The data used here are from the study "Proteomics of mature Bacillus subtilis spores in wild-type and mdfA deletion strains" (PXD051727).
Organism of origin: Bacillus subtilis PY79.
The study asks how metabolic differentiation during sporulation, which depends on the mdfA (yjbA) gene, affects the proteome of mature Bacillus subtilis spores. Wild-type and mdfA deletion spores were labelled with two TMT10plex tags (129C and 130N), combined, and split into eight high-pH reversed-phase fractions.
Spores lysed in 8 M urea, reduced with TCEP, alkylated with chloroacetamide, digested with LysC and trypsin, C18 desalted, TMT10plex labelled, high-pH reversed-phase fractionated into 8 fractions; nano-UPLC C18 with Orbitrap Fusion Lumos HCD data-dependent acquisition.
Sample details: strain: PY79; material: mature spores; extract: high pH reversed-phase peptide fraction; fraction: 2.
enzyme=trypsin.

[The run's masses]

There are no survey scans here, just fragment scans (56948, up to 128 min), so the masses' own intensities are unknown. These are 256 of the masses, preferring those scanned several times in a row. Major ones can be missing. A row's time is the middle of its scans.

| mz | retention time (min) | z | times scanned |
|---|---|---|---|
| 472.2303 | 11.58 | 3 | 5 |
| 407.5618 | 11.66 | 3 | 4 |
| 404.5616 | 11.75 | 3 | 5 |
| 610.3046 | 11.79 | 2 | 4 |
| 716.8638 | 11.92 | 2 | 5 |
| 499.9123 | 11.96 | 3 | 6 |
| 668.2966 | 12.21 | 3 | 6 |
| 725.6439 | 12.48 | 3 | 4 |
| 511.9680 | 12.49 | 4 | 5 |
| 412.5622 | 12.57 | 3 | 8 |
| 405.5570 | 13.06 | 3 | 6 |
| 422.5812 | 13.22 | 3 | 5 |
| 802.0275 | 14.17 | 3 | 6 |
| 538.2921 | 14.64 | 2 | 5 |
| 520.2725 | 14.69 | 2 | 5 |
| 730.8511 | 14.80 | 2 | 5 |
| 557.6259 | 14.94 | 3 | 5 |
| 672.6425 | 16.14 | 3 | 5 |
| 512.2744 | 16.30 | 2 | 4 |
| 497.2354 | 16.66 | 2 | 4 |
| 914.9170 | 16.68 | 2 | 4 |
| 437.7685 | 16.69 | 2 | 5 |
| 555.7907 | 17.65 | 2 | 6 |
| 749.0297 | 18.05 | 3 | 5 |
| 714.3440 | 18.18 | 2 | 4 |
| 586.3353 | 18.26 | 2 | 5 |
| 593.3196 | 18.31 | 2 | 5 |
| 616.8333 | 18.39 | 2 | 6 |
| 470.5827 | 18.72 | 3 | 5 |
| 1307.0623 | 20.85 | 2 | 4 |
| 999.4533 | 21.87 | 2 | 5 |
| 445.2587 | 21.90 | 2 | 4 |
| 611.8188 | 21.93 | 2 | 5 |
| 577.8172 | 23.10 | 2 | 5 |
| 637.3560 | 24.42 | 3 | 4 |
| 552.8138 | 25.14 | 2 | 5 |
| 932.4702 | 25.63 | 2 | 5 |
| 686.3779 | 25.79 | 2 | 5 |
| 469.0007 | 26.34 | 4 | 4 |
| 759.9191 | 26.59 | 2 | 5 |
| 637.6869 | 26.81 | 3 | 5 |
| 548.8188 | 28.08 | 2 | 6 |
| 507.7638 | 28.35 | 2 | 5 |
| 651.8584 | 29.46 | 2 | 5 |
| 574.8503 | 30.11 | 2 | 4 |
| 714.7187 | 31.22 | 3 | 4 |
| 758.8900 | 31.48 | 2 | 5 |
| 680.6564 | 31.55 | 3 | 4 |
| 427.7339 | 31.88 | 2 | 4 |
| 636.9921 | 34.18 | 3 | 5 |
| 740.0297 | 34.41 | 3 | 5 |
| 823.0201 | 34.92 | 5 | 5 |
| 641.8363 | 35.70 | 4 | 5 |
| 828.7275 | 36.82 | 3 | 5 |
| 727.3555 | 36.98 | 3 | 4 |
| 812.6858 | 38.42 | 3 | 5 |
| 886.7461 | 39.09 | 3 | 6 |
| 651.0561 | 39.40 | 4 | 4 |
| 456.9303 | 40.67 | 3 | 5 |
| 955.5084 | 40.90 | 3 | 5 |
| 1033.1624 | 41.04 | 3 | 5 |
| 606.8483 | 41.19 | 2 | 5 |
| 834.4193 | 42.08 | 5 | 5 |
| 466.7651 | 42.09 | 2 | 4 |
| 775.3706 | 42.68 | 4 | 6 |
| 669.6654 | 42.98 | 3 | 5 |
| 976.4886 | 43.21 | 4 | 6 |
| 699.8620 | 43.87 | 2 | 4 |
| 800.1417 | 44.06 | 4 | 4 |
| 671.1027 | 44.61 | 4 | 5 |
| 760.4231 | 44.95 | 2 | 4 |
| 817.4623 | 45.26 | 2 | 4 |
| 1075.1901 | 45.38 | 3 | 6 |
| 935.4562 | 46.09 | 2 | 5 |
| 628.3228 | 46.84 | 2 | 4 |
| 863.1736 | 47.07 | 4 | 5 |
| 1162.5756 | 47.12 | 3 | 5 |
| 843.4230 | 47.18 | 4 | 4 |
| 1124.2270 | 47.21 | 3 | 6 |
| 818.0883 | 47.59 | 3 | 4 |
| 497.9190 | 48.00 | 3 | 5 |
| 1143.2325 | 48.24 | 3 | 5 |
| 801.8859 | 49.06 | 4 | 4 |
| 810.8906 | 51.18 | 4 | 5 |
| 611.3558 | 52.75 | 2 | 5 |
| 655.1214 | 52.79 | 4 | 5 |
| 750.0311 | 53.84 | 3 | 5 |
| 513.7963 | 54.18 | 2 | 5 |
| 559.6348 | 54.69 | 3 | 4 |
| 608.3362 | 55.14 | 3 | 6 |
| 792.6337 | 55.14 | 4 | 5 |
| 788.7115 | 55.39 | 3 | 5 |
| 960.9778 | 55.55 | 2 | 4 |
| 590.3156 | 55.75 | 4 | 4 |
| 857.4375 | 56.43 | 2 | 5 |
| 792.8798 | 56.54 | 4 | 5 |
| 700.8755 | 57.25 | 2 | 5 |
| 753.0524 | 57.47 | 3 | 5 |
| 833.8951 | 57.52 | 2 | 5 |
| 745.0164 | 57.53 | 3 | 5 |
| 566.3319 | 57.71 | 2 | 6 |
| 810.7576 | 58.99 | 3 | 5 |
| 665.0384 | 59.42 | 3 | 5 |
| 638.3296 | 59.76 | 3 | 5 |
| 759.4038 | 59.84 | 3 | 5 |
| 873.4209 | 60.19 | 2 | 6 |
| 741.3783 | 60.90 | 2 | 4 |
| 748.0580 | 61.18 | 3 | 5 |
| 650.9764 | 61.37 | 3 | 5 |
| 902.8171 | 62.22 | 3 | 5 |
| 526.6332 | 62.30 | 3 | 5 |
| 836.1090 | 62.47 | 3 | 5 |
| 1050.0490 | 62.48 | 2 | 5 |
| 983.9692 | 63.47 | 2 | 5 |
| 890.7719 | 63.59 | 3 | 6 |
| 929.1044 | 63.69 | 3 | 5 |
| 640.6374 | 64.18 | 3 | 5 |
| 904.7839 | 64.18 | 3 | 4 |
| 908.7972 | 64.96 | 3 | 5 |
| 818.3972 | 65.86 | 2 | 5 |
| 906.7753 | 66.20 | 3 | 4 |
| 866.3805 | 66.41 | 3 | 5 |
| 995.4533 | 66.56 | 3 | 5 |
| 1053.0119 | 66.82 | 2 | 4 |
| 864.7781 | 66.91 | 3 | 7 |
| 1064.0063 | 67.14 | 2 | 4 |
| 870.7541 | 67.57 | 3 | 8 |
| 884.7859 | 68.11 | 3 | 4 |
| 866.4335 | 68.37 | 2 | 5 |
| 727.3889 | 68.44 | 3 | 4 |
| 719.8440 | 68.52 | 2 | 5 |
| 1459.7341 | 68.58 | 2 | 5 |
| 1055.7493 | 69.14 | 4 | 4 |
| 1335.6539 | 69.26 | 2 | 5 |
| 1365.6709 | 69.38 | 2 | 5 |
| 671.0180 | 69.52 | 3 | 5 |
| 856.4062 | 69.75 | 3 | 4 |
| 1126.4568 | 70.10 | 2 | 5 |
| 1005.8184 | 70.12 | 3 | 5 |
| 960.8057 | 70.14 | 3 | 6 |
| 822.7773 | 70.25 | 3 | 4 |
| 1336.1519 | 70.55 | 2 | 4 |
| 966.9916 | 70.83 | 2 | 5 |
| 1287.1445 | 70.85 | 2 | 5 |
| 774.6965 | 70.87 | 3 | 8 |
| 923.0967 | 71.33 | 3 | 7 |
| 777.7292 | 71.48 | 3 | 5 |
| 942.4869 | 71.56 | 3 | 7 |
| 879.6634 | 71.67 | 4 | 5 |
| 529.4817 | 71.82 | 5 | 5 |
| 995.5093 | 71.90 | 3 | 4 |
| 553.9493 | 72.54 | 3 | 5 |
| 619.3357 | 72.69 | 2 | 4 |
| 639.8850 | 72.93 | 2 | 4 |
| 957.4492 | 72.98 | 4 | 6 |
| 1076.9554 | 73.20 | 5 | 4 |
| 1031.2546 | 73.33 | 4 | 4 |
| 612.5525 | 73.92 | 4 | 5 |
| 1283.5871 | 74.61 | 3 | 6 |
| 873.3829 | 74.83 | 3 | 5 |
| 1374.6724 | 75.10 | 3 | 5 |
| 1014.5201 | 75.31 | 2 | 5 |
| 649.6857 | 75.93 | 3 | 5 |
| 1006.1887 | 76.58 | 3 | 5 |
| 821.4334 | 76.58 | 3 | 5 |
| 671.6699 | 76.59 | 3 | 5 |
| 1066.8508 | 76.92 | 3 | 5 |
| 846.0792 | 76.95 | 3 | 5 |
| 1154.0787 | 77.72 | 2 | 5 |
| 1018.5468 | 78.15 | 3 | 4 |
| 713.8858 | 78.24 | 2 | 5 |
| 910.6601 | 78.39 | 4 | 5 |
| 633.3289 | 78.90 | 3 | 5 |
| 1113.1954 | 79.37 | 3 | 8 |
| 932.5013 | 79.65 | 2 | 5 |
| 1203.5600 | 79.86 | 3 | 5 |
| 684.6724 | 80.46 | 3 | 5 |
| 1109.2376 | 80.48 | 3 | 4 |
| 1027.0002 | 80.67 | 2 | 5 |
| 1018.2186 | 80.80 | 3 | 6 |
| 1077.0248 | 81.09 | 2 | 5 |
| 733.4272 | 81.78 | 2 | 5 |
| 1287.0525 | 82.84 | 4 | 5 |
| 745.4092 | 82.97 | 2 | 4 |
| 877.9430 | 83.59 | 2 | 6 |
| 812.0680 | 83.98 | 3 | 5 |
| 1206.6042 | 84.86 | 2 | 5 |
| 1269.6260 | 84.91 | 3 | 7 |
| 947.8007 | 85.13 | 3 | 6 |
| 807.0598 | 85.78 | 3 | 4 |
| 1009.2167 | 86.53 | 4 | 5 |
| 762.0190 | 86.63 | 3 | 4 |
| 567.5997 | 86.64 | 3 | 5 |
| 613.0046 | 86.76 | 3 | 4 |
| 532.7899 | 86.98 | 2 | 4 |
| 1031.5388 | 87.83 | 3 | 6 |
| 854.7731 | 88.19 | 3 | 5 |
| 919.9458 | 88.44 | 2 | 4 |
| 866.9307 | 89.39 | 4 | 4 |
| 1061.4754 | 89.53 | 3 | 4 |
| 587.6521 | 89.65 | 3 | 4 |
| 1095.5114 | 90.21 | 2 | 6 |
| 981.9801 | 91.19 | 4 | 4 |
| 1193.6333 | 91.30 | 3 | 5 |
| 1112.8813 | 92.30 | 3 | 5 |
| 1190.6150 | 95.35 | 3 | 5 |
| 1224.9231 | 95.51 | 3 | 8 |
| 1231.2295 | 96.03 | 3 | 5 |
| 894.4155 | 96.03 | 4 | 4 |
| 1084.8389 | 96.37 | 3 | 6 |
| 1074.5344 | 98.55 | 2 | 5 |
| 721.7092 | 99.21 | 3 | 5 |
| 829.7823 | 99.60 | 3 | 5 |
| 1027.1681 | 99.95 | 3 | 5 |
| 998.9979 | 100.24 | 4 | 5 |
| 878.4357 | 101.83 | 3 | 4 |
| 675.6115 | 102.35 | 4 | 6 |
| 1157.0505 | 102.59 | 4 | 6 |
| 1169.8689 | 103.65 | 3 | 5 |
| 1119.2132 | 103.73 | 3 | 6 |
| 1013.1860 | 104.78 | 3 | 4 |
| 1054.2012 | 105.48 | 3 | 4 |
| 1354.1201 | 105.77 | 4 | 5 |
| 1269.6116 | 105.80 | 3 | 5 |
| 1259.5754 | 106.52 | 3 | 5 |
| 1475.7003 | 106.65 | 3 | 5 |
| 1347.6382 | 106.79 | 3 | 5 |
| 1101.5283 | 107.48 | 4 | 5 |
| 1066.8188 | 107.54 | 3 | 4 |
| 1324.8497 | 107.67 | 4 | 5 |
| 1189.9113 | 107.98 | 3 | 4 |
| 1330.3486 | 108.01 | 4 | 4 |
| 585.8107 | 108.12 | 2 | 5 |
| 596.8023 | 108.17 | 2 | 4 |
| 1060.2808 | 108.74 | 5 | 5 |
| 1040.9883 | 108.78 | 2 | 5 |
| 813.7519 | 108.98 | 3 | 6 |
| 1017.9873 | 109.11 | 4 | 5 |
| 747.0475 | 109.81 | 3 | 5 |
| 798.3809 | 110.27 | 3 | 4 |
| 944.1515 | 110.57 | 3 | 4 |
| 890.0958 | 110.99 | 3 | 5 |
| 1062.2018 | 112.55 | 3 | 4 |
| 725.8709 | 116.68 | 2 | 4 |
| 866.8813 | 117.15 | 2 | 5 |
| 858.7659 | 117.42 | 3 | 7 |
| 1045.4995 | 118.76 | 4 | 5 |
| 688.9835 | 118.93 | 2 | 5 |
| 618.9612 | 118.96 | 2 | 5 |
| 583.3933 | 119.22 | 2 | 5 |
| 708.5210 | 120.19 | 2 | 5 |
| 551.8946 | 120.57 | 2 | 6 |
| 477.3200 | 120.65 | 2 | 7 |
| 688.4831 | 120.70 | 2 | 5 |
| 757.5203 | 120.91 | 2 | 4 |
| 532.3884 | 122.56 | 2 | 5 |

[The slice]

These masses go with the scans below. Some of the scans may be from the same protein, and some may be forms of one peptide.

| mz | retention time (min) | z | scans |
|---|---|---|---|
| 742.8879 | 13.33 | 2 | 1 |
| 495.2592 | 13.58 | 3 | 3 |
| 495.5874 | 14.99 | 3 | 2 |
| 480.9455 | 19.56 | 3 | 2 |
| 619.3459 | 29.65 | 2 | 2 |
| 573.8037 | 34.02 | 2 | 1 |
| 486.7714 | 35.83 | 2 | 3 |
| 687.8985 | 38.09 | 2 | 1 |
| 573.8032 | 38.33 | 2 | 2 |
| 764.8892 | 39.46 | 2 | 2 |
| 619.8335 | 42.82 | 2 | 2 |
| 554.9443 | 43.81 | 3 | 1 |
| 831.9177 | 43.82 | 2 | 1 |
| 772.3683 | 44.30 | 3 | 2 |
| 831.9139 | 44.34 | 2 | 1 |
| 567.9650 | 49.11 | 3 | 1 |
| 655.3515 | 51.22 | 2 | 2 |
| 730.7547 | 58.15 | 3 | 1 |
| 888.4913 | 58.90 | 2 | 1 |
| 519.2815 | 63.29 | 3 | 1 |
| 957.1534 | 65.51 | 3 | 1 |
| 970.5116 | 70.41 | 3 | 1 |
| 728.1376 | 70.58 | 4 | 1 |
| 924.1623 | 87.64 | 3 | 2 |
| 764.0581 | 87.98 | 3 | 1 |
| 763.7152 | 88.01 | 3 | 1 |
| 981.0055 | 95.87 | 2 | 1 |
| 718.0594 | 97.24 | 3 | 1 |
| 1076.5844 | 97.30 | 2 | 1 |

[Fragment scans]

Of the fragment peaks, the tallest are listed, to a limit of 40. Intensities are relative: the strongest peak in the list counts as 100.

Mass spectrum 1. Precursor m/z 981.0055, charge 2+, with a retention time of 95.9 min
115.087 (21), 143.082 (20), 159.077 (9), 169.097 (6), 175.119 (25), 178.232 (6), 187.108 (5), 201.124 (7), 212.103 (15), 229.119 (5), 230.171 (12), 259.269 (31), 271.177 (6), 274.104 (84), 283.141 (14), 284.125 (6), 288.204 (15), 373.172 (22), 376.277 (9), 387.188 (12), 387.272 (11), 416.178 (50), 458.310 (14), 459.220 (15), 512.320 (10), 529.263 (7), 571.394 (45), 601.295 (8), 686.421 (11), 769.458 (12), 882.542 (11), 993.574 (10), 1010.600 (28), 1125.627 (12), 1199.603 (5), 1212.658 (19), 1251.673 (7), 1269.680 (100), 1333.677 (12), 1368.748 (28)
Labelled peaks: -
Ranking: unknown

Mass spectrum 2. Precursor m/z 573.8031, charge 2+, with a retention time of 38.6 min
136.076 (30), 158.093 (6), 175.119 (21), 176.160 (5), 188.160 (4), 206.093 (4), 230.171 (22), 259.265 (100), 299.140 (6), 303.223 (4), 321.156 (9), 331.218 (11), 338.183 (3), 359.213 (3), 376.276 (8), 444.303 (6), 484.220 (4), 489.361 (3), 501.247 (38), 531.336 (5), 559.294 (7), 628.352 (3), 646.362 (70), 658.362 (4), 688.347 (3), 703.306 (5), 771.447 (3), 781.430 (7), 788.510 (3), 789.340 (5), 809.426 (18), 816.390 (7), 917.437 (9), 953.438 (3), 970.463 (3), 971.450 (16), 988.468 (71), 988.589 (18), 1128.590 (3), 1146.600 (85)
Labelled peaks:
y(1) +R	175.119
y(2) +Y	338.183
y(3) +Y	501.247
y(5) +SD	703.306
y(6) +I	816.390
b(1) +(tmt)-T	331.218
b(2) +I	444.303
b(3) +S	531.336
b(4) +D	646.362
b(5) +Y	809.426
y(1)-NH3	158.093
y(2)-NH3	321.156
y(3)-NH3	484.220
b(4)-H2O	628.352
a(1)	303.223
a(5)	781.430
prec	1146.600
immonium Y	136.076
cleaved tag	230.171
Ranking:
  (tmt)-TISDYYR	0.99
From: FMN reductase (NADPH) (nfrA1, P39605)

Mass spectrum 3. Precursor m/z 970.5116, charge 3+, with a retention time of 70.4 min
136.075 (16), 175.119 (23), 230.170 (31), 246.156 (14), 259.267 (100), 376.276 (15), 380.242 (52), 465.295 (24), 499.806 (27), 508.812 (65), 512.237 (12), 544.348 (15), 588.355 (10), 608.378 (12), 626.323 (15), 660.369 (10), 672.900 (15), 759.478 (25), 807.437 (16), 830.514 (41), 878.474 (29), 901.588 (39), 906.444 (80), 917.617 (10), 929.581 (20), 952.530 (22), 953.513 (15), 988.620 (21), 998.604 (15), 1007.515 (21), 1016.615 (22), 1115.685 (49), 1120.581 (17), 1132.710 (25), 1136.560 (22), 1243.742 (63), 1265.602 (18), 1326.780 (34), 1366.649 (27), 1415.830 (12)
Labelled peaks:
y(1) +R	175.119
y(2) +A	246.156
y(6)	660.369
y(7) +F	807.437
y(8) +A	878.474
y(9) +E	1007.515
y(10) +E	1136.560
y(11) +E	1265.602
y(12) +T	1366.649
b(3) +(tmt)-K(tmt)GD	759.478
b(3) 2+	380.242
b(4) +A	830.514
b(5) +V	929.581
b(5) 2+	465.295
b(6) +S	1016.615
b(6) 2+	508.812
b(7) +V	1115.685
b(8) +Q	1243.742
b(9) 2+ +T	672.900
b(10) +A	1415.830
b(6)-H2O	998.604
b(6)-H2O 2+	499.806
b(9)-H2O	1326.780
a(5)	901.588
a(6)	988.620
cleaved tag	230.170
Ranking:
  (tmt)-K(tmt)GDAVSVQTAQTEEEAFALTEAR	0.99
From: Glycolate oxidase subunit GlcD (glcD, P94535)

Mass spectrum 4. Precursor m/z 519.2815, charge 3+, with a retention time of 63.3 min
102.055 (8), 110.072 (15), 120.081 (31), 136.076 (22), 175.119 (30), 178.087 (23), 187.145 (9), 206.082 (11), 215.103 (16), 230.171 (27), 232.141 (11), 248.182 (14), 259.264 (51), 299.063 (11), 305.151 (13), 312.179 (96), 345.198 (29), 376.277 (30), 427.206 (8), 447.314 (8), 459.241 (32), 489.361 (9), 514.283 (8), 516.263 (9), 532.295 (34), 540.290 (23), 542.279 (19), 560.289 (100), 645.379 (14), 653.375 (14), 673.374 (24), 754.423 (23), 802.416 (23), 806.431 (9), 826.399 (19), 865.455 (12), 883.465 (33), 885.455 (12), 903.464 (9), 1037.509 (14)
Labelled peaks:
y(1) +R	175.119
y(2) +H	312.179
y(3) +N(deam)	427.206
y(4) +L	540.290
y(5) +I	653.375
y(6) +T	754.423
y(7) +E	883.465
b(1) +(tmt)-N(deam)	345.198
b(2) +N	459.241
b(3) +T	560.289
b(4) +I	673.374
b(5) +E	802.416
b(6) +T	903.464
y(7)-H2O	865.455
b(3)-H2O	542.279
b(6)-H2O	885.455
a(3)	532.295
a(4)	645.379
immonium E	102.055
immonium H	110.072
cleaved tag	230.171
Ranking:
  (tmt)-N(deam)NTIETILN(deam)HR	0.98
From: FMN reductase (NADPH) (nfrA1, P39605)

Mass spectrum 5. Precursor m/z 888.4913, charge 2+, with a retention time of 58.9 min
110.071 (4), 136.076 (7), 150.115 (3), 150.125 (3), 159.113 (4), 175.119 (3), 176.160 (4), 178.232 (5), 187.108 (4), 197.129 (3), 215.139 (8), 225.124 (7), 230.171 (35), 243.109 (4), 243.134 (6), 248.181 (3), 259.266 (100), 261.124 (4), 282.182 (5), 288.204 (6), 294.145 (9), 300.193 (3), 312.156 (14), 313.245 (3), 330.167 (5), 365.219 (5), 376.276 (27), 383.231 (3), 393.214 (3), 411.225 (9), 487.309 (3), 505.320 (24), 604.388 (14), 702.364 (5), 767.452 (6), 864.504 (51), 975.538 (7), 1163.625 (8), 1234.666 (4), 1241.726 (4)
Labelled peaks:
y(1) +K(tmt)	376.276
y(2) +E	505.320
y(3) +V	604.388
y(4) +Y	767.452
y(5) +P	864.504
y(8) +GNQ	1163.625
y(9) +A	1234.666
b(2) +EL	243.134
b(3) +S	330.167
y(2)-H2O	487.309
y(6)-NH3	975.538
b(2)-H2O	225.124
b(3)-H2O	312.156
b(4)-H2O	411.225
a(2)	215.139
int(SV-CO)	159.113
int(SV)	187.108
int(NQ)	243.109
int(PY)	261.124
int(LSV-H2O)	282.182
int(LSV)	300.193
immonium Y	136.076
cleaved tag	230.171
Ranking:
  ELSVLAGNQPYVEK(tmt)	0.99
From: FMN reductase (NADPH) (nfrA1, P39605)

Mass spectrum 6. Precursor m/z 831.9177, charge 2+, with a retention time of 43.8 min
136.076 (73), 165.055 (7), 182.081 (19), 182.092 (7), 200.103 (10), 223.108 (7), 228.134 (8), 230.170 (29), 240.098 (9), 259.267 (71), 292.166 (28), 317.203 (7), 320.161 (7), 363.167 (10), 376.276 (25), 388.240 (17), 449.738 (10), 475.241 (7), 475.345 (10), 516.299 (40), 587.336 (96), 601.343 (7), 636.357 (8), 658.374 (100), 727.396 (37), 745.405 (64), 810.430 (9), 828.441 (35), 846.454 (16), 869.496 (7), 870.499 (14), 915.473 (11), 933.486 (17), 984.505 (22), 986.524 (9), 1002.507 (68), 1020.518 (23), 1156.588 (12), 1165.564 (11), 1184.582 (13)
Labelled peaks:
y(1) +Y	182.081
b(1) +(tmt)-S	317.203
b(2) +A	388.240
b(3) +Q	516.299
b(4) +A	587.336
b(5) +A	658.374
b(6) +S	745.405
b(7) +T	846.454
b(8) +S	933.486
b(9) +S	1020.518
y(3)-H2O	363.167
b(6)-H2O	727.396
b(7)-H2O	828.441
b(8)-H2O	915.473
b(9)-H2O	1002.507
b(10)-H2O	1165.564
int(AQ)	200.103
int(VQ)	228.134
immonium Y	136.076
cleaved tag	230.170
Ranking:
  (tmt)-SAQAASTSSYVQAY	0.99
From: FMN reductase (NADPH) (nfrA1, P39605)

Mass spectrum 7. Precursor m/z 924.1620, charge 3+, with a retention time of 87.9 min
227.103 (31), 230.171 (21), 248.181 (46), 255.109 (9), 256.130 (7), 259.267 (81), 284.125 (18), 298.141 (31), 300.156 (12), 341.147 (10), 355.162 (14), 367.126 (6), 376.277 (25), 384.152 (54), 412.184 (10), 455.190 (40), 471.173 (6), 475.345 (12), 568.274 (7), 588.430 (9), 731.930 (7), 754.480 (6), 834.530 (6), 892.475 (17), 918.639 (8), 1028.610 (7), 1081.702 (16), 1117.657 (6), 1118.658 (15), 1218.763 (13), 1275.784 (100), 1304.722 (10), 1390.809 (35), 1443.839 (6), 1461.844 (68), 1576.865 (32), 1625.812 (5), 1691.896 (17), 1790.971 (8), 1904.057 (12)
Labelled peaks: -
Ranking: no peptide assigned

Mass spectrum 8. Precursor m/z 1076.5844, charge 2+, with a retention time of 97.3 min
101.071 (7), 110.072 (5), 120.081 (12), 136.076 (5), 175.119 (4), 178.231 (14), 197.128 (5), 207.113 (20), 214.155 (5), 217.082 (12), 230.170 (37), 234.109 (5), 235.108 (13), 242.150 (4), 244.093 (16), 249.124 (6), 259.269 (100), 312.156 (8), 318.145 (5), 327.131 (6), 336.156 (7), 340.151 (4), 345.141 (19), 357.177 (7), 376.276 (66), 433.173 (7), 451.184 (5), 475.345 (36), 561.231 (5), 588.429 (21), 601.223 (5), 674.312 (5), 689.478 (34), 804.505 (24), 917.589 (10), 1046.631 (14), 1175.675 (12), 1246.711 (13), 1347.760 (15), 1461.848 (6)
Labelled peaks:
y(1) +K(tmt)	376.276
y(2) +V	475.345
y(3) +L	588.429
y(4) +T	689.478
y(5) +D	804.505
y(6) +I	917.589
y(7) +E	1046.631
y(8) +E	1175.675
y(9) +A	1246.711
y(10) +T	1347.760
b(2) +SF	235.108
b(3) +T	336.156
b(4) +D	451.184
b(3)-H2O	318.145
b(4)-H2O	433.173
b(5)-H2O	561.231
b(6)-H2O	674.312
a(2)	207.113
int(QL-CO)	214.155
int(TD)	217.082
int(QL)	242.150
int(DQ)	244.093
int(FT)	249.124
int(TDQ-H2O)	327.131
int(TDQ)	345.141
int(DQL)	357.177
immonium Q	101.071
immonium F	120.081
cleaved tag	230.170
Ranking:
  SFTDQLLTAEEIDTLVK(tmt)	0.99
From: FMN reductase (NADPH) (nfrA1, P39605)

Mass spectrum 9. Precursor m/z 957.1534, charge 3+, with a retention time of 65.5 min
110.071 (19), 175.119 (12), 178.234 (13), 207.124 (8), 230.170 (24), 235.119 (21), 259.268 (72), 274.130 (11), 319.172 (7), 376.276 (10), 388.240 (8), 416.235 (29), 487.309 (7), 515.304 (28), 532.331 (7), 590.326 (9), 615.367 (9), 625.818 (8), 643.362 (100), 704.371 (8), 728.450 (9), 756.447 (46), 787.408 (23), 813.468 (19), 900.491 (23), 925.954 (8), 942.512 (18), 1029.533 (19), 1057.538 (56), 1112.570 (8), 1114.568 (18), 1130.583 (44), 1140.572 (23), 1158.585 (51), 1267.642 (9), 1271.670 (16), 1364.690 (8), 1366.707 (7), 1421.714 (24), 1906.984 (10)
Labelled peaks:
y(1) +R	175.119
y(3) +GS	319.172
y(6) +SAI	590.326
y(7) +N	704.371
b(2) +(tmt)-GE	416.235
b(3) +V	515.304
b(4) +Q	643.362
b(5) +I	756.447
b(6) +G	813.468
b(7) +E	942.512
b(8) +D	1057.538
b(9) +T	1158.585
b(10) +I	1271.670
b(19) 2+	1140.572
y(8)-CH4SO	787.408
y(9)-CH4SO	900.491
y(10)-CH4SO	1029.533
y(13)-CH4SO	1364.690
y(14)-CH4SO	1421.714
b(22)-NH3 2+	1267.642
a(2)	388.240
a(3)	487.309
a(4)	615.367
a(5)	728.450
a(9)	1130.583
int(PH-CO)	207.124
int(PH)	235.119
immonium H	110.071
cleaved tag	230.170
Ranking:
  (tmt)-GEVQIGEDTIIGPHTEIM(ox)NSAIGSR	0.99
From: Bifunctional protein GlmU (glmU, P14192)

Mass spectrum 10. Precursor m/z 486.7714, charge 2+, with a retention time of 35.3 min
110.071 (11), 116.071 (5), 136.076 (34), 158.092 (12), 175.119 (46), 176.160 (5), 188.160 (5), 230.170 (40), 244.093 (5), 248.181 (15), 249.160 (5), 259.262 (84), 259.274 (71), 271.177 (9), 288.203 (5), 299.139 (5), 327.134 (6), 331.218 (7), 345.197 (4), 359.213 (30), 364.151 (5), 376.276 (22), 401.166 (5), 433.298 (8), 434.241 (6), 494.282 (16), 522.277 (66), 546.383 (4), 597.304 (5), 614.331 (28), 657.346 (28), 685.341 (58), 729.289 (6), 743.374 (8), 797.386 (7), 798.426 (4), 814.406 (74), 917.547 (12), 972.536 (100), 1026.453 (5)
Labelled peaks: -
Ranking: no confident match

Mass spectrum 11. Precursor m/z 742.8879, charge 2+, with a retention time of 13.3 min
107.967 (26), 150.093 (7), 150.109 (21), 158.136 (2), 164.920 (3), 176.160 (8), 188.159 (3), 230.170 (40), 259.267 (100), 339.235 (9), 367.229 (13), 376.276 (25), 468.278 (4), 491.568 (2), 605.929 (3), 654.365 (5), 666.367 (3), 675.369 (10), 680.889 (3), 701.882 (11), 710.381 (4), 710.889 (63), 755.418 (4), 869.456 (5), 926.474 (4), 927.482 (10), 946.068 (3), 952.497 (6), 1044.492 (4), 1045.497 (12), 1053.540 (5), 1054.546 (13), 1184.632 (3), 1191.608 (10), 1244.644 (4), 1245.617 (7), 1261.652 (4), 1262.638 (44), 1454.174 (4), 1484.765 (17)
Labelled peaks:
y(1) +K(tmt)	376.276
y(3) +YD	654.365
y(4) +T	755.418
y(5) +N	869.456
b(1) +(tmt)-H	367.229
b(2) +T	468.278
y(6)-CH4SO	952.497
y(7)-CH4SO	1053.540
b(7)-CH4SO	1044.492
a(1)	339.235
prec-CH4SO 2+	710.381
cleaved tag	230.170
prec-CH4SO 2+ iso1	710.889
b(7)-CH4SO iso1	1045.497
y(7)-CH4SO iso1	1054.546
Ranking:
  (tmt)-HTM(ox)NTYDK(tmt) picked at isotope +1	0.90
From: FMN reductase (NADPH) (nfrA1, P39605)

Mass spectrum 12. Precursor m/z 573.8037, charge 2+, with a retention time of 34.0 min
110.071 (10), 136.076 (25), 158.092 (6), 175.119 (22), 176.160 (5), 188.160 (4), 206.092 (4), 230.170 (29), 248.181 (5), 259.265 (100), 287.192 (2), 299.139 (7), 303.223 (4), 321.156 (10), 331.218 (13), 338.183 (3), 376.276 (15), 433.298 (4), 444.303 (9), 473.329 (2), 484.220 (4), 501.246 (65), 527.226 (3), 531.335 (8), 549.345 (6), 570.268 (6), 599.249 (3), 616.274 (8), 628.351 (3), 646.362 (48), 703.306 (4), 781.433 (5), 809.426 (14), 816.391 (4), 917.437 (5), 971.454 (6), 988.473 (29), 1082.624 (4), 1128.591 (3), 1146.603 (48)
The same precursor as scan 2, but 5 min earlier. The peaks in common include scan 2's b(3), b(4), b(5), y(1), y(2), y(3), y(5) and y(6).
Labelled peaks:
y(1) +R	175.119
y(2) +Y	338.183
y(3) +Y	501.246
y(4) +D	616.274
y(5) +S	703.306
y(6) +I	816.391
b(1) +(tmt)-T	331.218
b(2) +I	444.303
b(3) +S	531.335
b(4) +D	646.362
b(5) +Y	809.426
y(1)-NH3	158.092
y(2)-NH3	321.156
y(3)-NH3	484.220
y(4)-NH3	599.249
b(4)-H2O	628.351
a(1)	303.223
a(5)	781.433
prec	1146.603
immonium Y	136.076
cleaved tag	230.170
Ranking:
  (tmt)-TISDYYR	0.99
From: FMN reductase (NADPH) (nfrA1, P39605)

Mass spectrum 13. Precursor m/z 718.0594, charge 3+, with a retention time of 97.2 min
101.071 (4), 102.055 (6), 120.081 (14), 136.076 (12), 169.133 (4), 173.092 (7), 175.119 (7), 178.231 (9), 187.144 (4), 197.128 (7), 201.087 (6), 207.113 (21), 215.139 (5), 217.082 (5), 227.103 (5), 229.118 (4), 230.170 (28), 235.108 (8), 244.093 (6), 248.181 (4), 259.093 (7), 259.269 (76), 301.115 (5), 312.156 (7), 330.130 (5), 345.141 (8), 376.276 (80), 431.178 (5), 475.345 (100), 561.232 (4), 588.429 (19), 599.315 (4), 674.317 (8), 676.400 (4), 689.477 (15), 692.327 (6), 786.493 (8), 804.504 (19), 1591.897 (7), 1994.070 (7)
The same neutral mass as scan 8, in a different charge state and at about the same time. The peaks in common include that scan's b(2), y(1), y(2), y(3), y(4) and y(5).
Labelled peaks:
y(1) +K(tmt)	376.276
y(2) +V	475.345
y(3) +L	588.429
y(4) +T	689.477
y(5) +D	804.504
b(2) +SF	235.108
b(6)	692.327
y(5)-H2O	786.493
b(5)-H2O	561.232
b(6)-H2O	674.317
a(2)	207.113
int(TA)	173.092
int(LT-CO)	187.144
int(LT-H2O)	197.128
int(AE)	201.087
int(LT)	215.139
int(TD)	217.082
int(ID)	229.118
int(DQ)	244.093
int(EE)	259.093
int(AEE)	330.130
int(TDQ)	345.141
int(TAEE)	431.178
immonium Q	101.071
immonium E	102.055
immonium F	120.081
cleaved tag	230.170
Ranking:
  SFTDQLLTAEEIDTLVK(tmt)	0.90
From: FMN reductase (NADPH) (nfrA1, P39605)

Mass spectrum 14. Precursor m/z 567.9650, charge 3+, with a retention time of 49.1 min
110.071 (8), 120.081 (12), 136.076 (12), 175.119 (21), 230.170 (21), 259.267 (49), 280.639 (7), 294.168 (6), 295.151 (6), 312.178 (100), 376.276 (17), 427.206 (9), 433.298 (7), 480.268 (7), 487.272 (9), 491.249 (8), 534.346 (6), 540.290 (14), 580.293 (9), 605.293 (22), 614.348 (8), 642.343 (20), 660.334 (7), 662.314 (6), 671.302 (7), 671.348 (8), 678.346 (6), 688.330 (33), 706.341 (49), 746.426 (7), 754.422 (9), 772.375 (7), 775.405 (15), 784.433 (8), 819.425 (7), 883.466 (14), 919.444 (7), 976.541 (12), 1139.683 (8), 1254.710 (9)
Compared with scan 4, this peptide measures about 146.05 Da heavier. Shared peaks include scan 4's y(1), y(2), y(3), y(4), y(6) and y(7). Shifted by that mass: that scan's b(1) to 491.249 (b(2) here), b(2) to 605.293 (b(3) here), b(3) to 706.341 (b(4) here), b(4) to 819.425 (b(5) here).
Labelled peaks:
y(1) +R	175.119
y(2) +H	312.178
y(3) +N(deam)	427.206
y(4) +L	540.290
y(6) +TI	754.422
y(7) +E	883.466
b(2) +(tmt)-M(ox)N	491.249
b(3) +N	605.293
b(4) +T	706.341
b(5) +I	819.425
y(2)-H2O	294.168
y(2)-NH3	295.151
b(4)-CH4SO	642.343
b(4)-H2O	688.330
a(4)	678.346
immonium H	110.071
cleaved tag	230.170
Ranking:
  (tmt)-M(ox)NNTIETILN(deam)HR	0.99
From: FMN reductase (NADPH) (nfrA1, P39605)

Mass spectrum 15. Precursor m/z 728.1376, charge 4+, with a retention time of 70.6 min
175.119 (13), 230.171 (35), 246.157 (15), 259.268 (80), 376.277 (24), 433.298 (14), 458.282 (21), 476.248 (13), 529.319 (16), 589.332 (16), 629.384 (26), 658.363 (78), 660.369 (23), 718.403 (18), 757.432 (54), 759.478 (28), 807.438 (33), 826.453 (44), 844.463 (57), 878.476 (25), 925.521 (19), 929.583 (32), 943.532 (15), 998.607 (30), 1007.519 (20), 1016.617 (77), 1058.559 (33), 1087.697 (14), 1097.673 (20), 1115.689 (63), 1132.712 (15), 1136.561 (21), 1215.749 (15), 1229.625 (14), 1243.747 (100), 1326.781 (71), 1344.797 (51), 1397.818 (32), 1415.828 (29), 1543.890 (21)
The same neutral mass as scan 3, at another charge and at about the same time. The peaks in common include scan 3's b(10), y(1), y(2), y(6), y(7), y(8), y(9) and y(10).
Labelled peaks:
y(1) +R	175.119
y(2) +A	246.157
y(4) +TE	476.248
y(5) +L	589.332
y(6) +A	660.369
y(7) +F	807.438
y(8) +A	878.476
y(9) +E	1007.519
y(10) +E	1136.561
b(3) +(tmt)-K(tmt)GD	759.478
b(5) +AV	929.583
b(6) +S	1016.617
b(7) +V	1115.689
b(8) +Q	1243.747
b(9) +T	1344.797
b(10) +A	1415.828
b(11) +Q	1543.890
b(6)-H2O	998.607
b(7)-H2O	1097.673
b(9)-H2O	1326.781
b(10)-H2O	1397.818
a(7)	1087.697
a(8)	1215.749
cleaved tag	230.171
Ranking:
  (tmt)-K(tmt)GDAVSVQTAQTEEEAFALTEAR	0.99
From: Glycolate oxidase subunit GlcD (glcD, P94535)

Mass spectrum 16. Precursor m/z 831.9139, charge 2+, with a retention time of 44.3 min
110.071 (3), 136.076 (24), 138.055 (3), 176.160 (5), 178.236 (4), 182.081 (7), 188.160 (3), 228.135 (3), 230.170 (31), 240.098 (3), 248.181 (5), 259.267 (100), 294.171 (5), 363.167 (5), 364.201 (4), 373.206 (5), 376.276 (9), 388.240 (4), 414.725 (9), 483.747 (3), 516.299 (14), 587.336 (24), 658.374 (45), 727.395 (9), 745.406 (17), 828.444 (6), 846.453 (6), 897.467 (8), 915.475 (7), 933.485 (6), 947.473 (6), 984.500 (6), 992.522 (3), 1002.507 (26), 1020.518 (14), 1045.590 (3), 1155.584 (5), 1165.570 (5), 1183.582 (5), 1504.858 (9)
Same precursor as scan 6. Recurring here: that scan's b(3), b(4), b(5), b(6), b(7), b(8), b(9) and y(1).
Labelled peaks:
y(1) +Y	182.081
b(2) +(tmt)-SA	388.240
b(3) +Q	516.299
b(4) +A	587.336
b(5) +A	658.374
b(6) +S	745.406
b(7) +T	846.453
b(8) +S	933.485
b(9) +S	1020.518
b(10) +Y	1183.582
y(3)-H2O	363.167
b(6)-H2O	727.395
b(7)-H2O	828.444
b(8)-H2O	915.475
b(9)-H2O	1002.507
b(10)-H2O	1165.570
a(9)	992.522
a(10)	1155.584
int(VQ)	228.135
immonium Y	136.076
cleaved tag	230.170
Ranking:
  (tmt)-SAQAASTSSYVQAY	0.99
From: FMN reductase (NADPH) (nfrA1, P39605)

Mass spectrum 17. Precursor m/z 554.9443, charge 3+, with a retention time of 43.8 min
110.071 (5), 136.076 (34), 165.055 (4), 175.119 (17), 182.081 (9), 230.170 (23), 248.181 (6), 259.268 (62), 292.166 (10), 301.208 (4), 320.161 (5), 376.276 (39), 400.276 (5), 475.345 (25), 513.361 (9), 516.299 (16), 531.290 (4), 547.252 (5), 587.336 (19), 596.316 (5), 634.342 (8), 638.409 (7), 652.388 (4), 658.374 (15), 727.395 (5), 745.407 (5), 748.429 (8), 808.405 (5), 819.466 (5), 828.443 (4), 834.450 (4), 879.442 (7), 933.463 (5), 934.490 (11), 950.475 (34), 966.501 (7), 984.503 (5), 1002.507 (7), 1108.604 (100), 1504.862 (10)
Same neutral mass as scan 16, at another charge. The peaks in common include scan 16's b(3), b(4), b(5), b(6) and y(1).
Labelled peaks:
y(1) +Y	182.081
b(3) +(tmt)-SAQ	516.299
b(4) +A	587.336
b(5) +A	658.374
b(6) +S	745.407
b(6)-H2O	727.395
b(7)-H2O	828.443
b(9)-H2O	1002.507
immonium Y	136.076
cleaved tag	230.170
Ranking:
  (tmt)-SAQAASTSSYVQAY	0.90
From: FMN reductase (NADPH) (nfrA1, P39605)

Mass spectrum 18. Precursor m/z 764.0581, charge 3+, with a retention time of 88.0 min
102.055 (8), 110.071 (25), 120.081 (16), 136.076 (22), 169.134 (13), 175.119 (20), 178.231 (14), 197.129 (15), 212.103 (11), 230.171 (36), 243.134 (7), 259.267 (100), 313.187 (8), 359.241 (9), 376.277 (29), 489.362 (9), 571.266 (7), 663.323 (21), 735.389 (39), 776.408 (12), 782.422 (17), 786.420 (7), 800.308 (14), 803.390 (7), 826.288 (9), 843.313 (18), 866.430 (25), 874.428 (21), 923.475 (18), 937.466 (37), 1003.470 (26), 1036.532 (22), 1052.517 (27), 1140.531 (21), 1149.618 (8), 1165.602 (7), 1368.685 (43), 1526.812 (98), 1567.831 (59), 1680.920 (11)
Labelled peaks:
y(1) +R	175.119
y(3) +LA	359.241
y(7)	803.390
y(8) +A	874.428
y(9) +E	1003.470
y(10) +H	1140.531
b(5)	735.389
b(6) +M	866.430
b(7) +A	937.466
b(8) +V	1036.532
b(9) +L	1149.618
immonium E	102.055
immonium H	110.071
immonium F	120.081
cleaved tag	230.171
Ranking:
  (tmt)-AFGTEMAVLHEAAEEDLAR picked at isotope +1	0.90
From: Uncharacterized protein YqxK (yqxK, P38423)

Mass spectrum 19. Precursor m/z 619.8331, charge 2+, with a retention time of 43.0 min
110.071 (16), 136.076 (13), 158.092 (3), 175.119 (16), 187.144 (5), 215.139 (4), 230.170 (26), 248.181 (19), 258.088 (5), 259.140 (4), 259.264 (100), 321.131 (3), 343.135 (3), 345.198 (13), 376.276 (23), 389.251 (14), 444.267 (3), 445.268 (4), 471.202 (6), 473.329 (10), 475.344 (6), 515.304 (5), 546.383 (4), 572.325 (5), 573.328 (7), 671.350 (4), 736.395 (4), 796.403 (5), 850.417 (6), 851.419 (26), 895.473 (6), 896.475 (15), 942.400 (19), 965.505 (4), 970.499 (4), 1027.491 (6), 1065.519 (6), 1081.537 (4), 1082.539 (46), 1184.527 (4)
Labelled peaks:
y(1) +R	175.119
y(3) +LT	389.251
b(1) +(tmt)-D	345.198
b(2) +V	444.267
b(3) +A	515.304
b(4) +G	572.325
b(6) +YD	850.417
y(1)-NH3	158.092
y(2)-NH3	259.140
immonium Y	136.076
cleaved tag	230.170
Ranking:
  (tmt)-DVAGYDLTR	0.99
From: Glycolate oxidase subunit GlcD (glcD, P94535)

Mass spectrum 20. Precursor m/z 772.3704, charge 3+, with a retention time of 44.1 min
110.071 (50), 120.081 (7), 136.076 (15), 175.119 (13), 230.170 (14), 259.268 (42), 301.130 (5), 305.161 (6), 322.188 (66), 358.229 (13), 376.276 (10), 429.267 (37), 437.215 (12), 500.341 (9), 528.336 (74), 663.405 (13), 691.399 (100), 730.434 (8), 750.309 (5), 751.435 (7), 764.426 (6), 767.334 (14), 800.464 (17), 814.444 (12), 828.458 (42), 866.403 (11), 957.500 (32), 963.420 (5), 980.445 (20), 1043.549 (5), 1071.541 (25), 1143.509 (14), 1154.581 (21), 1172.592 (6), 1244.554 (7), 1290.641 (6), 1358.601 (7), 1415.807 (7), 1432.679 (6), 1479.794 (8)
Labelled peaks:
y(1) +R	175.119
y(2) +F	322.188
y(3) +D	437.215
y(6) +NTD	767.334
y(7) +V	866.403
y(8) +N	980.445
y(9) +Y	1143.509
y(10) +T	1244.554
y(11) +N	1358.601
b(1) +(tmt)-Q	358.229
b(2) +A	429.267
b(3) +V	528.336
b(4) +Y	691.399
b(5) +H	828.458
b(6) +E	957.500
b(7) +N	1071.541
b(8) +T	1172.592
y(2)-NH3	305.161
y(6)-NH3	750.309
y(8)-NH3	963.420
b(8)-H2O	1154.581
b(10)-NH3	1432.679
a(3)	500.341
a(4)	663.405
a(5)	800.464
a(7)	1043.549
int(YH)	301.130
immonium H	110.071
immonium F	120.081
immonium Y	136.076
cleaved tag	230.170
Ranking:
  (tmt)-QAVYHENTYNVNTDDFR	0.99
From: FMN reductase (NADPH) (nfrA1, P39605)

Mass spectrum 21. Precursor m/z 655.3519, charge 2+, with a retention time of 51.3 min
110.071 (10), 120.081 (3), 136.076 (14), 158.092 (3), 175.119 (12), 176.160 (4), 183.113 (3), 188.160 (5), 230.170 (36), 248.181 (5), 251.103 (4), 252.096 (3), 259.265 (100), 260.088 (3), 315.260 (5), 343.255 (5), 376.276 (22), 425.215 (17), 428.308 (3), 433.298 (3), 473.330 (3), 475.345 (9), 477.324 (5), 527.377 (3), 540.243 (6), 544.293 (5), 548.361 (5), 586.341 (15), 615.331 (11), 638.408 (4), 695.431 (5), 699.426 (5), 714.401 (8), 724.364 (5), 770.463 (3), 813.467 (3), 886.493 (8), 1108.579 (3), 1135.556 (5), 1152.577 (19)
Labelled peaks:
y(1) +R	175.119
y(3) +SY	425.215
y(4) +N(deam)	540.243
y(6) +LA	724.364
b(1) +(tmt)-L	343.255
b(3) +QD	586.341
b(4) +L	699.426
b(5) +A	770.463
y(1)-NH3	158.092
a(1)	315.260
immonium Y	136.076
cleaved tag	230.170
Ranking:
  (tmt)-LQDLAN(deam)SYR	0.99
From: Putative phosphoesterase YjcG (yjcG, O31629)

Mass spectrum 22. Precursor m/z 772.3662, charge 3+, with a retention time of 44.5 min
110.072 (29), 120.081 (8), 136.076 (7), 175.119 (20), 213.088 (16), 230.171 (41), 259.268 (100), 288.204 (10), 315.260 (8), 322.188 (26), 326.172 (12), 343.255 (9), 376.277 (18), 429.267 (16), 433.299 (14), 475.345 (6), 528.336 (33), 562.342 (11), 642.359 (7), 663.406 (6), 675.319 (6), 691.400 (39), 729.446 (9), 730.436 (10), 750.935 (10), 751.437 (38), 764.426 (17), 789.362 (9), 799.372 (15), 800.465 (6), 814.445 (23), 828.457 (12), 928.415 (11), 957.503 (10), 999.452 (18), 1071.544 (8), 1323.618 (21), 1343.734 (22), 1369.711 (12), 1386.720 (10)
Same precursor as scan 20 and at about the same time. The peaks in common include that scan's b(2), b(3), b(4), b(5), b(6), b(7), y(1) and y(2).
Labelled peaks:
y(1) +R	175.119
y(2) +F	322.188
b(2) +(tmt)-QA	429.267
b(3) +V	528.336
b(4) +Y	691.400
b(5) +H	828.457
b(6) +E	957.503
b(7) +N	1071.544
a(4)	663.406
a(5)	800.465
immonium H	110.072
immonium F	120.081
immonium Y	136.076
cleaved tag	230.171
Ranking:
  (tmt)-QAVYHENTYNVNTDDFR	0.99
From: FMN reductase (NADPH) (nfrA1, P39605)

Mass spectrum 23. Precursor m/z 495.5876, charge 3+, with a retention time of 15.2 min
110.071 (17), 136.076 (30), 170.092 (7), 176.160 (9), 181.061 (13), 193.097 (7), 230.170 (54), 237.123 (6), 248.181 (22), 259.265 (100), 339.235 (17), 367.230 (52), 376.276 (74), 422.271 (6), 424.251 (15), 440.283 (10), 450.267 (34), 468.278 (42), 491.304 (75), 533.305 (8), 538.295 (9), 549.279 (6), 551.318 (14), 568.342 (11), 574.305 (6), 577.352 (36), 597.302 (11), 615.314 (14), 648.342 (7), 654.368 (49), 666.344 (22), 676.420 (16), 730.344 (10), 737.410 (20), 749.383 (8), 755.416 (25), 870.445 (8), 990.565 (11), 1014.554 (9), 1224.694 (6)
Labelled peaks:
y(1) +K(tmt)	376.276
y(2) +D	491.304
y(3) +Y	654.368
y(4) +T	755.416
y(5) +N(deam)	870.445
b(1) +(tmt)-H	367.230
b(2) +T	468.278
b(3) +M(ox)	615.314
b(4) +N(deam)	730.344
y(4)-H2O	737.410
b(2)-H2O	450.267
b(3)-CH4SO	551.318
b(3)-H2O	597.302
b(4)-CH4SO	666.344
a(1)	339.235
a(2)	440.283
immonium H	110.071
immonium Y	136.076
cleaved tag	230.170
Ranking:
  (tmt)-HTM(ox)N(deam)TYDK(tmt)	0.99
From: FMN reductase (NADPH) (nfrA1, P39605)

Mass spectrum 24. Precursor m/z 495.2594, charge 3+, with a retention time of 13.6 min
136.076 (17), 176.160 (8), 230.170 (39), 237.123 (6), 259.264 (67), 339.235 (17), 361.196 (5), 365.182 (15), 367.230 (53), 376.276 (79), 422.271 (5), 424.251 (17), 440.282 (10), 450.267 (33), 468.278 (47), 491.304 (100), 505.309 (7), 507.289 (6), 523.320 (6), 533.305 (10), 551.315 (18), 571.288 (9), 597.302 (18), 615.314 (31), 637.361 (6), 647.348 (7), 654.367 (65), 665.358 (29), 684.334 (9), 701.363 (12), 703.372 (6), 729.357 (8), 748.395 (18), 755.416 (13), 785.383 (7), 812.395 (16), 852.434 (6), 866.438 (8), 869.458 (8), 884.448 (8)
Compared with scan 23, the neutral mass is about 0.98 Da lighter. Shared peaks include scan 23's b(1), b(2), b(3), y(1), y(2), y(3) and y(4). Moved by the same mass: that scan's b(4) to 729.357, y(5) to 869.458.
Labelled peaks:
y(1) +K(tmt)	376.276
y(2) +D	491.304
y(3) +Y	654.367
y(4) +T	755.416
y(5) +N	869.458
b(1) +(tmt)-H	367.230
b(2) +T	468.278
b(3) +M(ox)	615.314
b(4) +N	729.357
b(4) 2+	365.182
y(5)-NH3	852.434
b(2)-H2O	450.267
b(3)-CH4SO	551.315
b(3)-H2O	597.302
b(4)-CH4SO	665.358
b(5)-H2O	812.395
a(1)	339.235
a(2)	440.282
a(4)	701.363
immonium Y	136.076
cleaved tag	230.170
Ranking:
  (tmt)-HTM(ox)NTYDK(tmt)	0.99
From: FMN reductase (NADPH) (nfrA1, P39605)

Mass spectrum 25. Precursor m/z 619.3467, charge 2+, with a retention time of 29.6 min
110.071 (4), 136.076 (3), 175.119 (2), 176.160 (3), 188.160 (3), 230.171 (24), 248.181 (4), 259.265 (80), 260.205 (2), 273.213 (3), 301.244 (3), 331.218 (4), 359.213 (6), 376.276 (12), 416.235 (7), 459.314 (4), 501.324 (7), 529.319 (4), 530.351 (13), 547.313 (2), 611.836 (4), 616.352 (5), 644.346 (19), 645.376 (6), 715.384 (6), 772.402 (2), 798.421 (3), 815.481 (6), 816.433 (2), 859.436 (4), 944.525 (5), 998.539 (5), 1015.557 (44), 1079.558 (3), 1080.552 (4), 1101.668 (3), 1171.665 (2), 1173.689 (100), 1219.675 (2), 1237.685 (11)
Labelled peaks:
y(1) +K(tmt)	376.276
b(1) +(tmt)-E	359.213
b(2) +G	416.235
b(3) +I	529.319
b(4) +D	644.346
b(5) +A	715.384
y(2)-CH4SO	459.314
y(3)-CH4SO	530.351
y(4)-CH4SO	645.376
y(6)-CH4SO	815.481
b(6)-CH4SO	798.421
a(1)	331.218
a(3)	501.324
a(4)	616.352
prec	1237.685
cleaved tag	230.171
Ranking:
  (tmt)-EGIDAM(ox)K(tmt)	0.99
From: Glycolate oxidase subunit GlcD (glcD, P94535)

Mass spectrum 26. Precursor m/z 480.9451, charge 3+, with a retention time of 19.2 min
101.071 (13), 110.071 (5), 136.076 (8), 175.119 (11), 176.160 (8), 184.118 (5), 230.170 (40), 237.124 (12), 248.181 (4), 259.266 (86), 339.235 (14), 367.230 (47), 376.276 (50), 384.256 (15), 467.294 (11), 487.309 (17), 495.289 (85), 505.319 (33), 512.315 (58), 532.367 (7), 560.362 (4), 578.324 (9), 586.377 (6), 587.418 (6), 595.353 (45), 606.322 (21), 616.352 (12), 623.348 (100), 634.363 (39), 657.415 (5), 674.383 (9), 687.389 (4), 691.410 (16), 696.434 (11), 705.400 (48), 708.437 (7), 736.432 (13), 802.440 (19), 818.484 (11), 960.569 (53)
Labelled peaks:
y(1) +K(tmt)	376.276
y(2) +E	505.319
y(3) +E	634.363
y(4) +A	705.400
y(5) +L	818.484
b(1) +(tmt)-H	367.230
b(1) 2+	184.118
b(2) +Q	495.289
b(3) +Q	623.348
b(4) +L	736.432
y(2)-H2O	487.309
y(3)-H2O	616.352
y(4)-H2O	687.389
b(3)-NH3	606.322
a(1)	339.235
a(2)	467.294
a(3)	595.353
a(4)	708.437
immonium Q	101.071
immonium H	110.071
cleaved tag	230.170
Ranking:
  (tmt)-HQQLAEEK(tmt)	0.99
From: FMN reductase (NADPH) (nfrA1, P39605)

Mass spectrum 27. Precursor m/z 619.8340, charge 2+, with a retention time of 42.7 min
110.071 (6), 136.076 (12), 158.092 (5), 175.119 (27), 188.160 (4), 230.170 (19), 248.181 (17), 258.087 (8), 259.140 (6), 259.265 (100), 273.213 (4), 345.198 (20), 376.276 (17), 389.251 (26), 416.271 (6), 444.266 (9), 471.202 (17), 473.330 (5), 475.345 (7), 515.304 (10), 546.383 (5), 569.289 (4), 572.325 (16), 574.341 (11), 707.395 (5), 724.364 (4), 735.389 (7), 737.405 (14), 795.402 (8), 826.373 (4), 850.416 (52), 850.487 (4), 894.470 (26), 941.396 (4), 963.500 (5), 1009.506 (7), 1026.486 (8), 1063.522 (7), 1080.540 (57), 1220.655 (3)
Same precursor as scan 19 and at about the same time. The peaks in common include that scan's b(1), b(2), b(3), b(4), b(6), y(1) and y(3).
Labelled peaks:
y(1) +R	175.119
y(3) +LT	389.251
y(6) +GYD	724.364
y(7) +A	795.402
y(8) +V	894.470
b(1) +(tmt)-D	345.198
b(2) +V	444.266
b(3) +A	515.304
b(4) +G	572.325
b(5) +Y	735.389
b(6) +D	850.416
b(7) +L	963.500
y(1)-NH3	158.092
y(2)-NH3	259.140
a(2)	416.271
a(5)	707.395
immonium Y	136.076
cleaved tag	230.170
Ranking:
  (tmt)-DVAGYDLTR	0.99
From: Glycolate oxidase subunit GlcD (glcD, P94535)

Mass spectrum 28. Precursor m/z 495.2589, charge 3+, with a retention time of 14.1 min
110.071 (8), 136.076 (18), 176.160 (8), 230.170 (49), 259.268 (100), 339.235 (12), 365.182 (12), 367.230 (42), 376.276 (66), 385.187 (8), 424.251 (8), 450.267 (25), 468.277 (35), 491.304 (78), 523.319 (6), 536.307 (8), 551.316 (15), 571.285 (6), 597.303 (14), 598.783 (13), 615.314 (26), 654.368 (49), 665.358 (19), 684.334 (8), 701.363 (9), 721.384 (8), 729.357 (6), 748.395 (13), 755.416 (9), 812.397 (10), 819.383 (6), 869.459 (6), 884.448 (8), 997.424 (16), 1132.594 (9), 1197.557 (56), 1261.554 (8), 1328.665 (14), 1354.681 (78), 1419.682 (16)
The same precursor as scan 24. Recurring here: that scan's b(3), b(4), b(4) 2+, y(1), y(2), y(3), y(4) and y(5).
Labelled peaks:
y(1) +K(tmt)	376.276
y(2) +D	491.304
y(3) +Y	654.368
y(4) +T	755.416
y(5) +N	869.459
b(1) +(tmt)-H	367.230
b(2) +T	468.277
b(3) +M(ox)	615.314
b(4) +N	729.357
b(4) 2+	365.182
b(2)-H2O	450.267
b(3)-CH4SO	551.316
b(3)-H2O	597.303
b(4)-CH4SO	665.358
b(5)-H2O	812.397
a(1)	339.235
a(4)	701.363
immonium H	110.071
immonium Y	136.076
cleaved tag	230.170
Ranking:
  (tmt)-HTM(ox)NTYDK(tmt)	0.99
From: FMN reductase (NADPH) (nfrA1, P39605)

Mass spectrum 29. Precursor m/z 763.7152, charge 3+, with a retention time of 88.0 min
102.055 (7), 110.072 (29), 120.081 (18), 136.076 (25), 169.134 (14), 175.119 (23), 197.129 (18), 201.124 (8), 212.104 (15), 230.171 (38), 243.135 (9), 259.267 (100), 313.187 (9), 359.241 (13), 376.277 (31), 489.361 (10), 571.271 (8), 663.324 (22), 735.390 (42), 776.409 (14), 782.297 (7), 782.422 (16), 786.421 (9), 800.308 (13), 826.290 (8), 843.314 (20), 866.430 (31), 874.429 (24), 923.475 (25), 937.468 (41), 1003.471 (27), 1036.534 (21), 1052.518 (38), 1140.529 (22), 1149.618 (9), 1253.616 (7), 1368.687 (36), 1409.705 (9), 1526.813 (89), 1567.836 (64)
Labelled peaks:
y(1) +R	175.119
y(3) +LA	359.241
y(8)	874.429
y(9) +E	1003.471
y(10) +H	1140.529
y(11) +L	1253.616
b(5)	735.390
b(6) +M	866.430
b(7) +A	937.468
b(8) +V	1036.534
b(9) +L	1149.618
immonium E	102.055
immonium H	110.072
immonium F	120.081
cleaved tag	230.171
Ranking:
  (tmt)-AFGTEMAVLHEAAEEDLAR	0.99
From: Uncharacterized protein YqxK (yqxK, P38423)

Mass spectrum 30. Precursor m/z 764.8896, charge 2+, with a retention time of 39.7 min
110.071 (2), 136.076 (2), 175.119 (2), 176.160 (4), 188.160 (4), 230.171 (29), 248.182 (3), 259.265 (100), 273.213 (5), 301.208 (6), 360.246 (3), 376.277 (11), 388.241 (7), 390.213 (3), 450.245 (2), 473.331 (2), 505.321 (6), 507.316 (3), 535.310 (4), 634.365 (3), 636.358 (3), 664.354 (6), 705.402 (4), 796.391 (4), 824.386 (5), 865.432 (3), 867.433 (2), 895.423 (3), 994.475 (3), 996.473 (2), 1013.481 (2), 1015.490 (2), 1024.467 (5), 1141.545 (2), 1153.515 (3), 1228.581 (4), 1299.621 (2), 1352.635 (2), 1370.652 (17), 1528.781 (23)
Labelled peaks:
y(1) +K(tmt)	376.277
y(2) +E	505.321
y(3) +E	634.365
y(4) +A	705.402
y(5) +C(cam)	865.432
y(6) +E	994.475
y(7) +F	1141.545
y(8) +S	1228.581
b(1) +(tmt)-A	301.208
b(2) +S	388.241
b(3) +F	535.310
b(4) +E	664.354
b(5) +C(cam)	824.386
b(6) +A	895.423
b(7) +E	1024.467
b(8) +E	1153.515
a(1)	273.213
a(2)	360.246
a(3)	507.316
a(4)	636.358
a(5)	796.391
a(6)	867.433
a(7)	996.473
prec	1528.781
cleaved tag	230.171
Ranking:
  (tmt)-ASFEC(cam)AEEK(tmt)	0.99
From: Putative phosphoesterase YjcG (yjcG, O31629)

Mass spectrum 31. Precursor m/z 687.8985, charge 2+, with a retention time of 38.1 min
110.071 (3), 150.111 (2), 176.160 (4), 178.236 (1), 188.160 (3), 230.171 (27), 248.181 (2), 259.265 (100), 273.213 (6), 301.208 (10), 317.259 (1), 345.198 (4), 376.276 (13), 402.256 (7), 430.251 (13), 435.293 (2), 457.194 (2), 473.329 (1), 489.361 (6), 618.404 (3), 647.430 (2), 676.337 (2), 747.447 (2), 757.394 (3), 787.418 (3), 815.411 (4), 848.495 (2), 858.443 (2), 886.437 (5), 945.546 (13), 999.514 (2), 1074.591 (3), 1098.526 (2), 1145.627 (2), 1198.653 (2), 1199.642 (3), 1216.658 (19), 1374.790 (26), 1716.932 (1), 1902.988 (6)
Labelled peaks:
y(1) +K(tmt)	376.276
y(2) +L	489.361
y(3) +E	618.404
y(4) +E	747.447
y(5) +T	848.495
y(6) +P	945.546
y(7) +E	1074.591
b(1) +(tmt)-A	301.208
b(2) +E	430.251
b(5) +PTE	757.394
b(6) +E	886.437
b(7) +L	999.514
a(1)	273.213
a(2)	402.256
a(6)	858.443
prec	1374.790
int(EPTE)	457.194
cleaved tag	230.171
Ranking:
  (tmt)-AEPTEELK(tmt)	0.99
From: Putative phosphoesterase YjcG (yjcG, O31629)

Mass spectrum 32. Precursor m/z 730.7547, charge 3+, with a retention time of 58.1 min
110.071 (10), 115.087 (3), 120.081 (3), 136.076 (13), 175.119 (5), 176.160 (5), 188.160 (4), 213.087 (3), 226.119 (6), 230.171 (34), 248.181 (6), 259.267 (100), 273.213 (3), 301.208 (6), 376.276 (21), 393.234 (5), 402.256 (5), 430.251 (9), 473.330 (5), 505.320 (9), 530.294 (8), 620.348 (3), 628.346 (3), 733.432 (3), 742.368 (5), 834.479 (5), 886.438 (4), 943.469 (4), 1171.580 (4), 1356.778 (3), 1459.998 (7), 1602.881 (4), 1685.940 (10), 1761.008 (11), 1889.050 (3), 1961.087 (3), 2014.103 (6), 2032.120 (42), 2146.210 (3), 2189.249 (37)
Relative to scan 31, the neutral mass is about 815.46 Da heavier. Shared peaks include that scan's b(1), b(2), b(6) and y(1). Shifted by that mass: that scan's y(6) to 1761.008 (y(11) here).
Labelled peaks:
y(1) +K(tmt)	376.276
y(2) +E	505.320
y(3) +N(deam)	620.348
y(4) +L	733.432
y(5) +T	834.479
y(11)	1761.008
b(1) +(tmt)-A	301.208
b(2) +E	430.251
b(4) +PT	628.346
b(6) +EE	886.438
b(8) +LK(tmt)	1356.778
b(11) +TLN(deam)	1685.940
a(1)	273.213
a(2)	402.256
cleaved tag	230.171
Ranking:
  (tmt)-AEPTEELK(tmt)TLN(deam)EK(tmt)	0.99
From: Putative phosphoesterase YjcG (yjcG, O31629)

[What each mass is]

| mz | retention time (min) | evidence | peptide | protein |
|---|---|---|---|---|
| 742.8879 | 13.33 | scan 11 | (tmt)-HTM(ox)NTYDK(tmt) picked at isotope +1 | nfrA1 |
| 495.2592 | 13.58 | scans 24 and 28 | (tmt)-HTM(ox)NTYDK(tmt) | nfrA1 |
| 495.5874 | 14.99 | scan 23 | (tmt)-HTM(ox)N(deam)TYDK(tmt) | nfrA1 |
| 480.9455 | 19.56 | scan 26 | (tmt)-HQQLAEEK(tmt) | nfrA1 |
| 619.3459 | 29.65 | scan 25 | (tmt)-EGIDAM(ox)K(tmt) | glcD |
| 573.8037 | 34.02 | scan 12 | (tmt)-TISDYYR | nfrA1 |
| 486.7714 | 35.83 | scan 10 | unknown | - |
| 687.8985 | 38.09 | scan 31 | (tmt)-AEPTEELK(tmt) | yjcG |
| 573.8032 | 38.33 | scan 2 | (tmt)-TISDYYR | nfrA1 |
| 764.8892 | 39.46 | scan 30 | (tmt)-ASFEC(cam)AEEK(tmt) | yjcG |
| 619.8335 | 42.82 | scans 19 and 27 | (tmt)-DVAGYDLTR | glcD |
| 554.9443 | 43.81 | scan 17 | (tmt)-SAQAASTSSYVQAY | nfrA1 |
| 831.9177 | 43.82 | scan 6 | (tmt)-SAQAASTSSYVQAY | nfrA1 |
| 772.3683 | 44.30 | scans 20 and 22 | (tmt)-QAVYHENTYNVNTDDFR | nfrA1 |
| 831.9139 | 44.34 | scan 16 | (tmt)-SAQAASTSSYVQAY | nfrA1 |
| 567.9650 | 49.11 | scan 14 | (tmt)-M(ox)NNTIETILN(deam)HR | nfrA1 |
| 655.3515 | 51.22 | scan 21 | (tmt)-LQDLAN(deam)SYR | yjcG |
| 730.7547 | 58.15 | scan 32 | (tmt)-AEPTEELK(tmt)TLN(deam)EK(tmt) | yjcG |
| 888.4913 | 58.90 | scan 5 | ELSVLAGNQPYVEK(tmt) | nfrA1 |
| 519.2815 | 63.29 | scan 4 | (tmt)-N(deam)NTIETILN(deam)HR | nfrA1 |
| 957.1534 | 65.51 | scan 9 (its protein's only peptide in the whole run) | (tmt)-GEVQIGEDTIIGPHTEIM(ox)NSAIGSR | glmU (rests on one peptide) |
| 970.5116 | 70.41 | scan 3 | (tmt)-K(tmt)GDAVSVQTAQTEEEAFALTEAR | glcD |
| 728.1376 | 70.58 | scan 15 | (tmt)-K(tmt)GDAVSVQTAQTEEEAFALTEAR | glcD |
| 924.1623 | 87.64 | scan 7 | unknown | - |
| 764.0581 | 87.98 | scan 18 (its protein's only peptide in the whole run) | (tmt)-AFGTEMAVLHEAAEEDLAR picked at isotope +1 | yqxK (rests on one peptide) |
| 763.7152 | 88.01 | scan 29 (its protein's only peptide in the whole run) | (tmt)-AFGTEMAVLHEAAEEDLAR | yqxK (rests on one peptide) |
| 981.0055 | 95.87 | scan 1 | unknown | - |
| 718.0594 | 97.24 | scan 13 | SFTDQLLTAEEIDTLVK(tmt) | nfrA1 |
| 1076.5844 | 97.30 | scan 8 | SFTDQLLTAEEIDTLVK(tmt) | nfrA1 |

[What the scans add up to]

- Scans 2, 4, 5, 6, 8, 11, 12, 13, 14, 16, 17, 20, 22, 23, 24, 26 and 28: 9 peptides of FMN reductase (NADPH) (nfrA1, P39605). These scans cover residues 1-12, 16-46, 59-72, 86-93 and 179-210 of its 249 residues.
- Scans 3, 15, 19, 25 and 27: 3 peptides of Glycolate oxidase subunit GlcD (glcD, P94535). These scans cover residues 186-194, 301-323 and 434-440 of its 470 residues.
- Scans 21, 30, 31 and 32: 4 peptides of Putative phosphoesterase YjcG (yjcG, O31629). These scans cover residues 13-21, 39-47 and 86-98 of its 171 residues.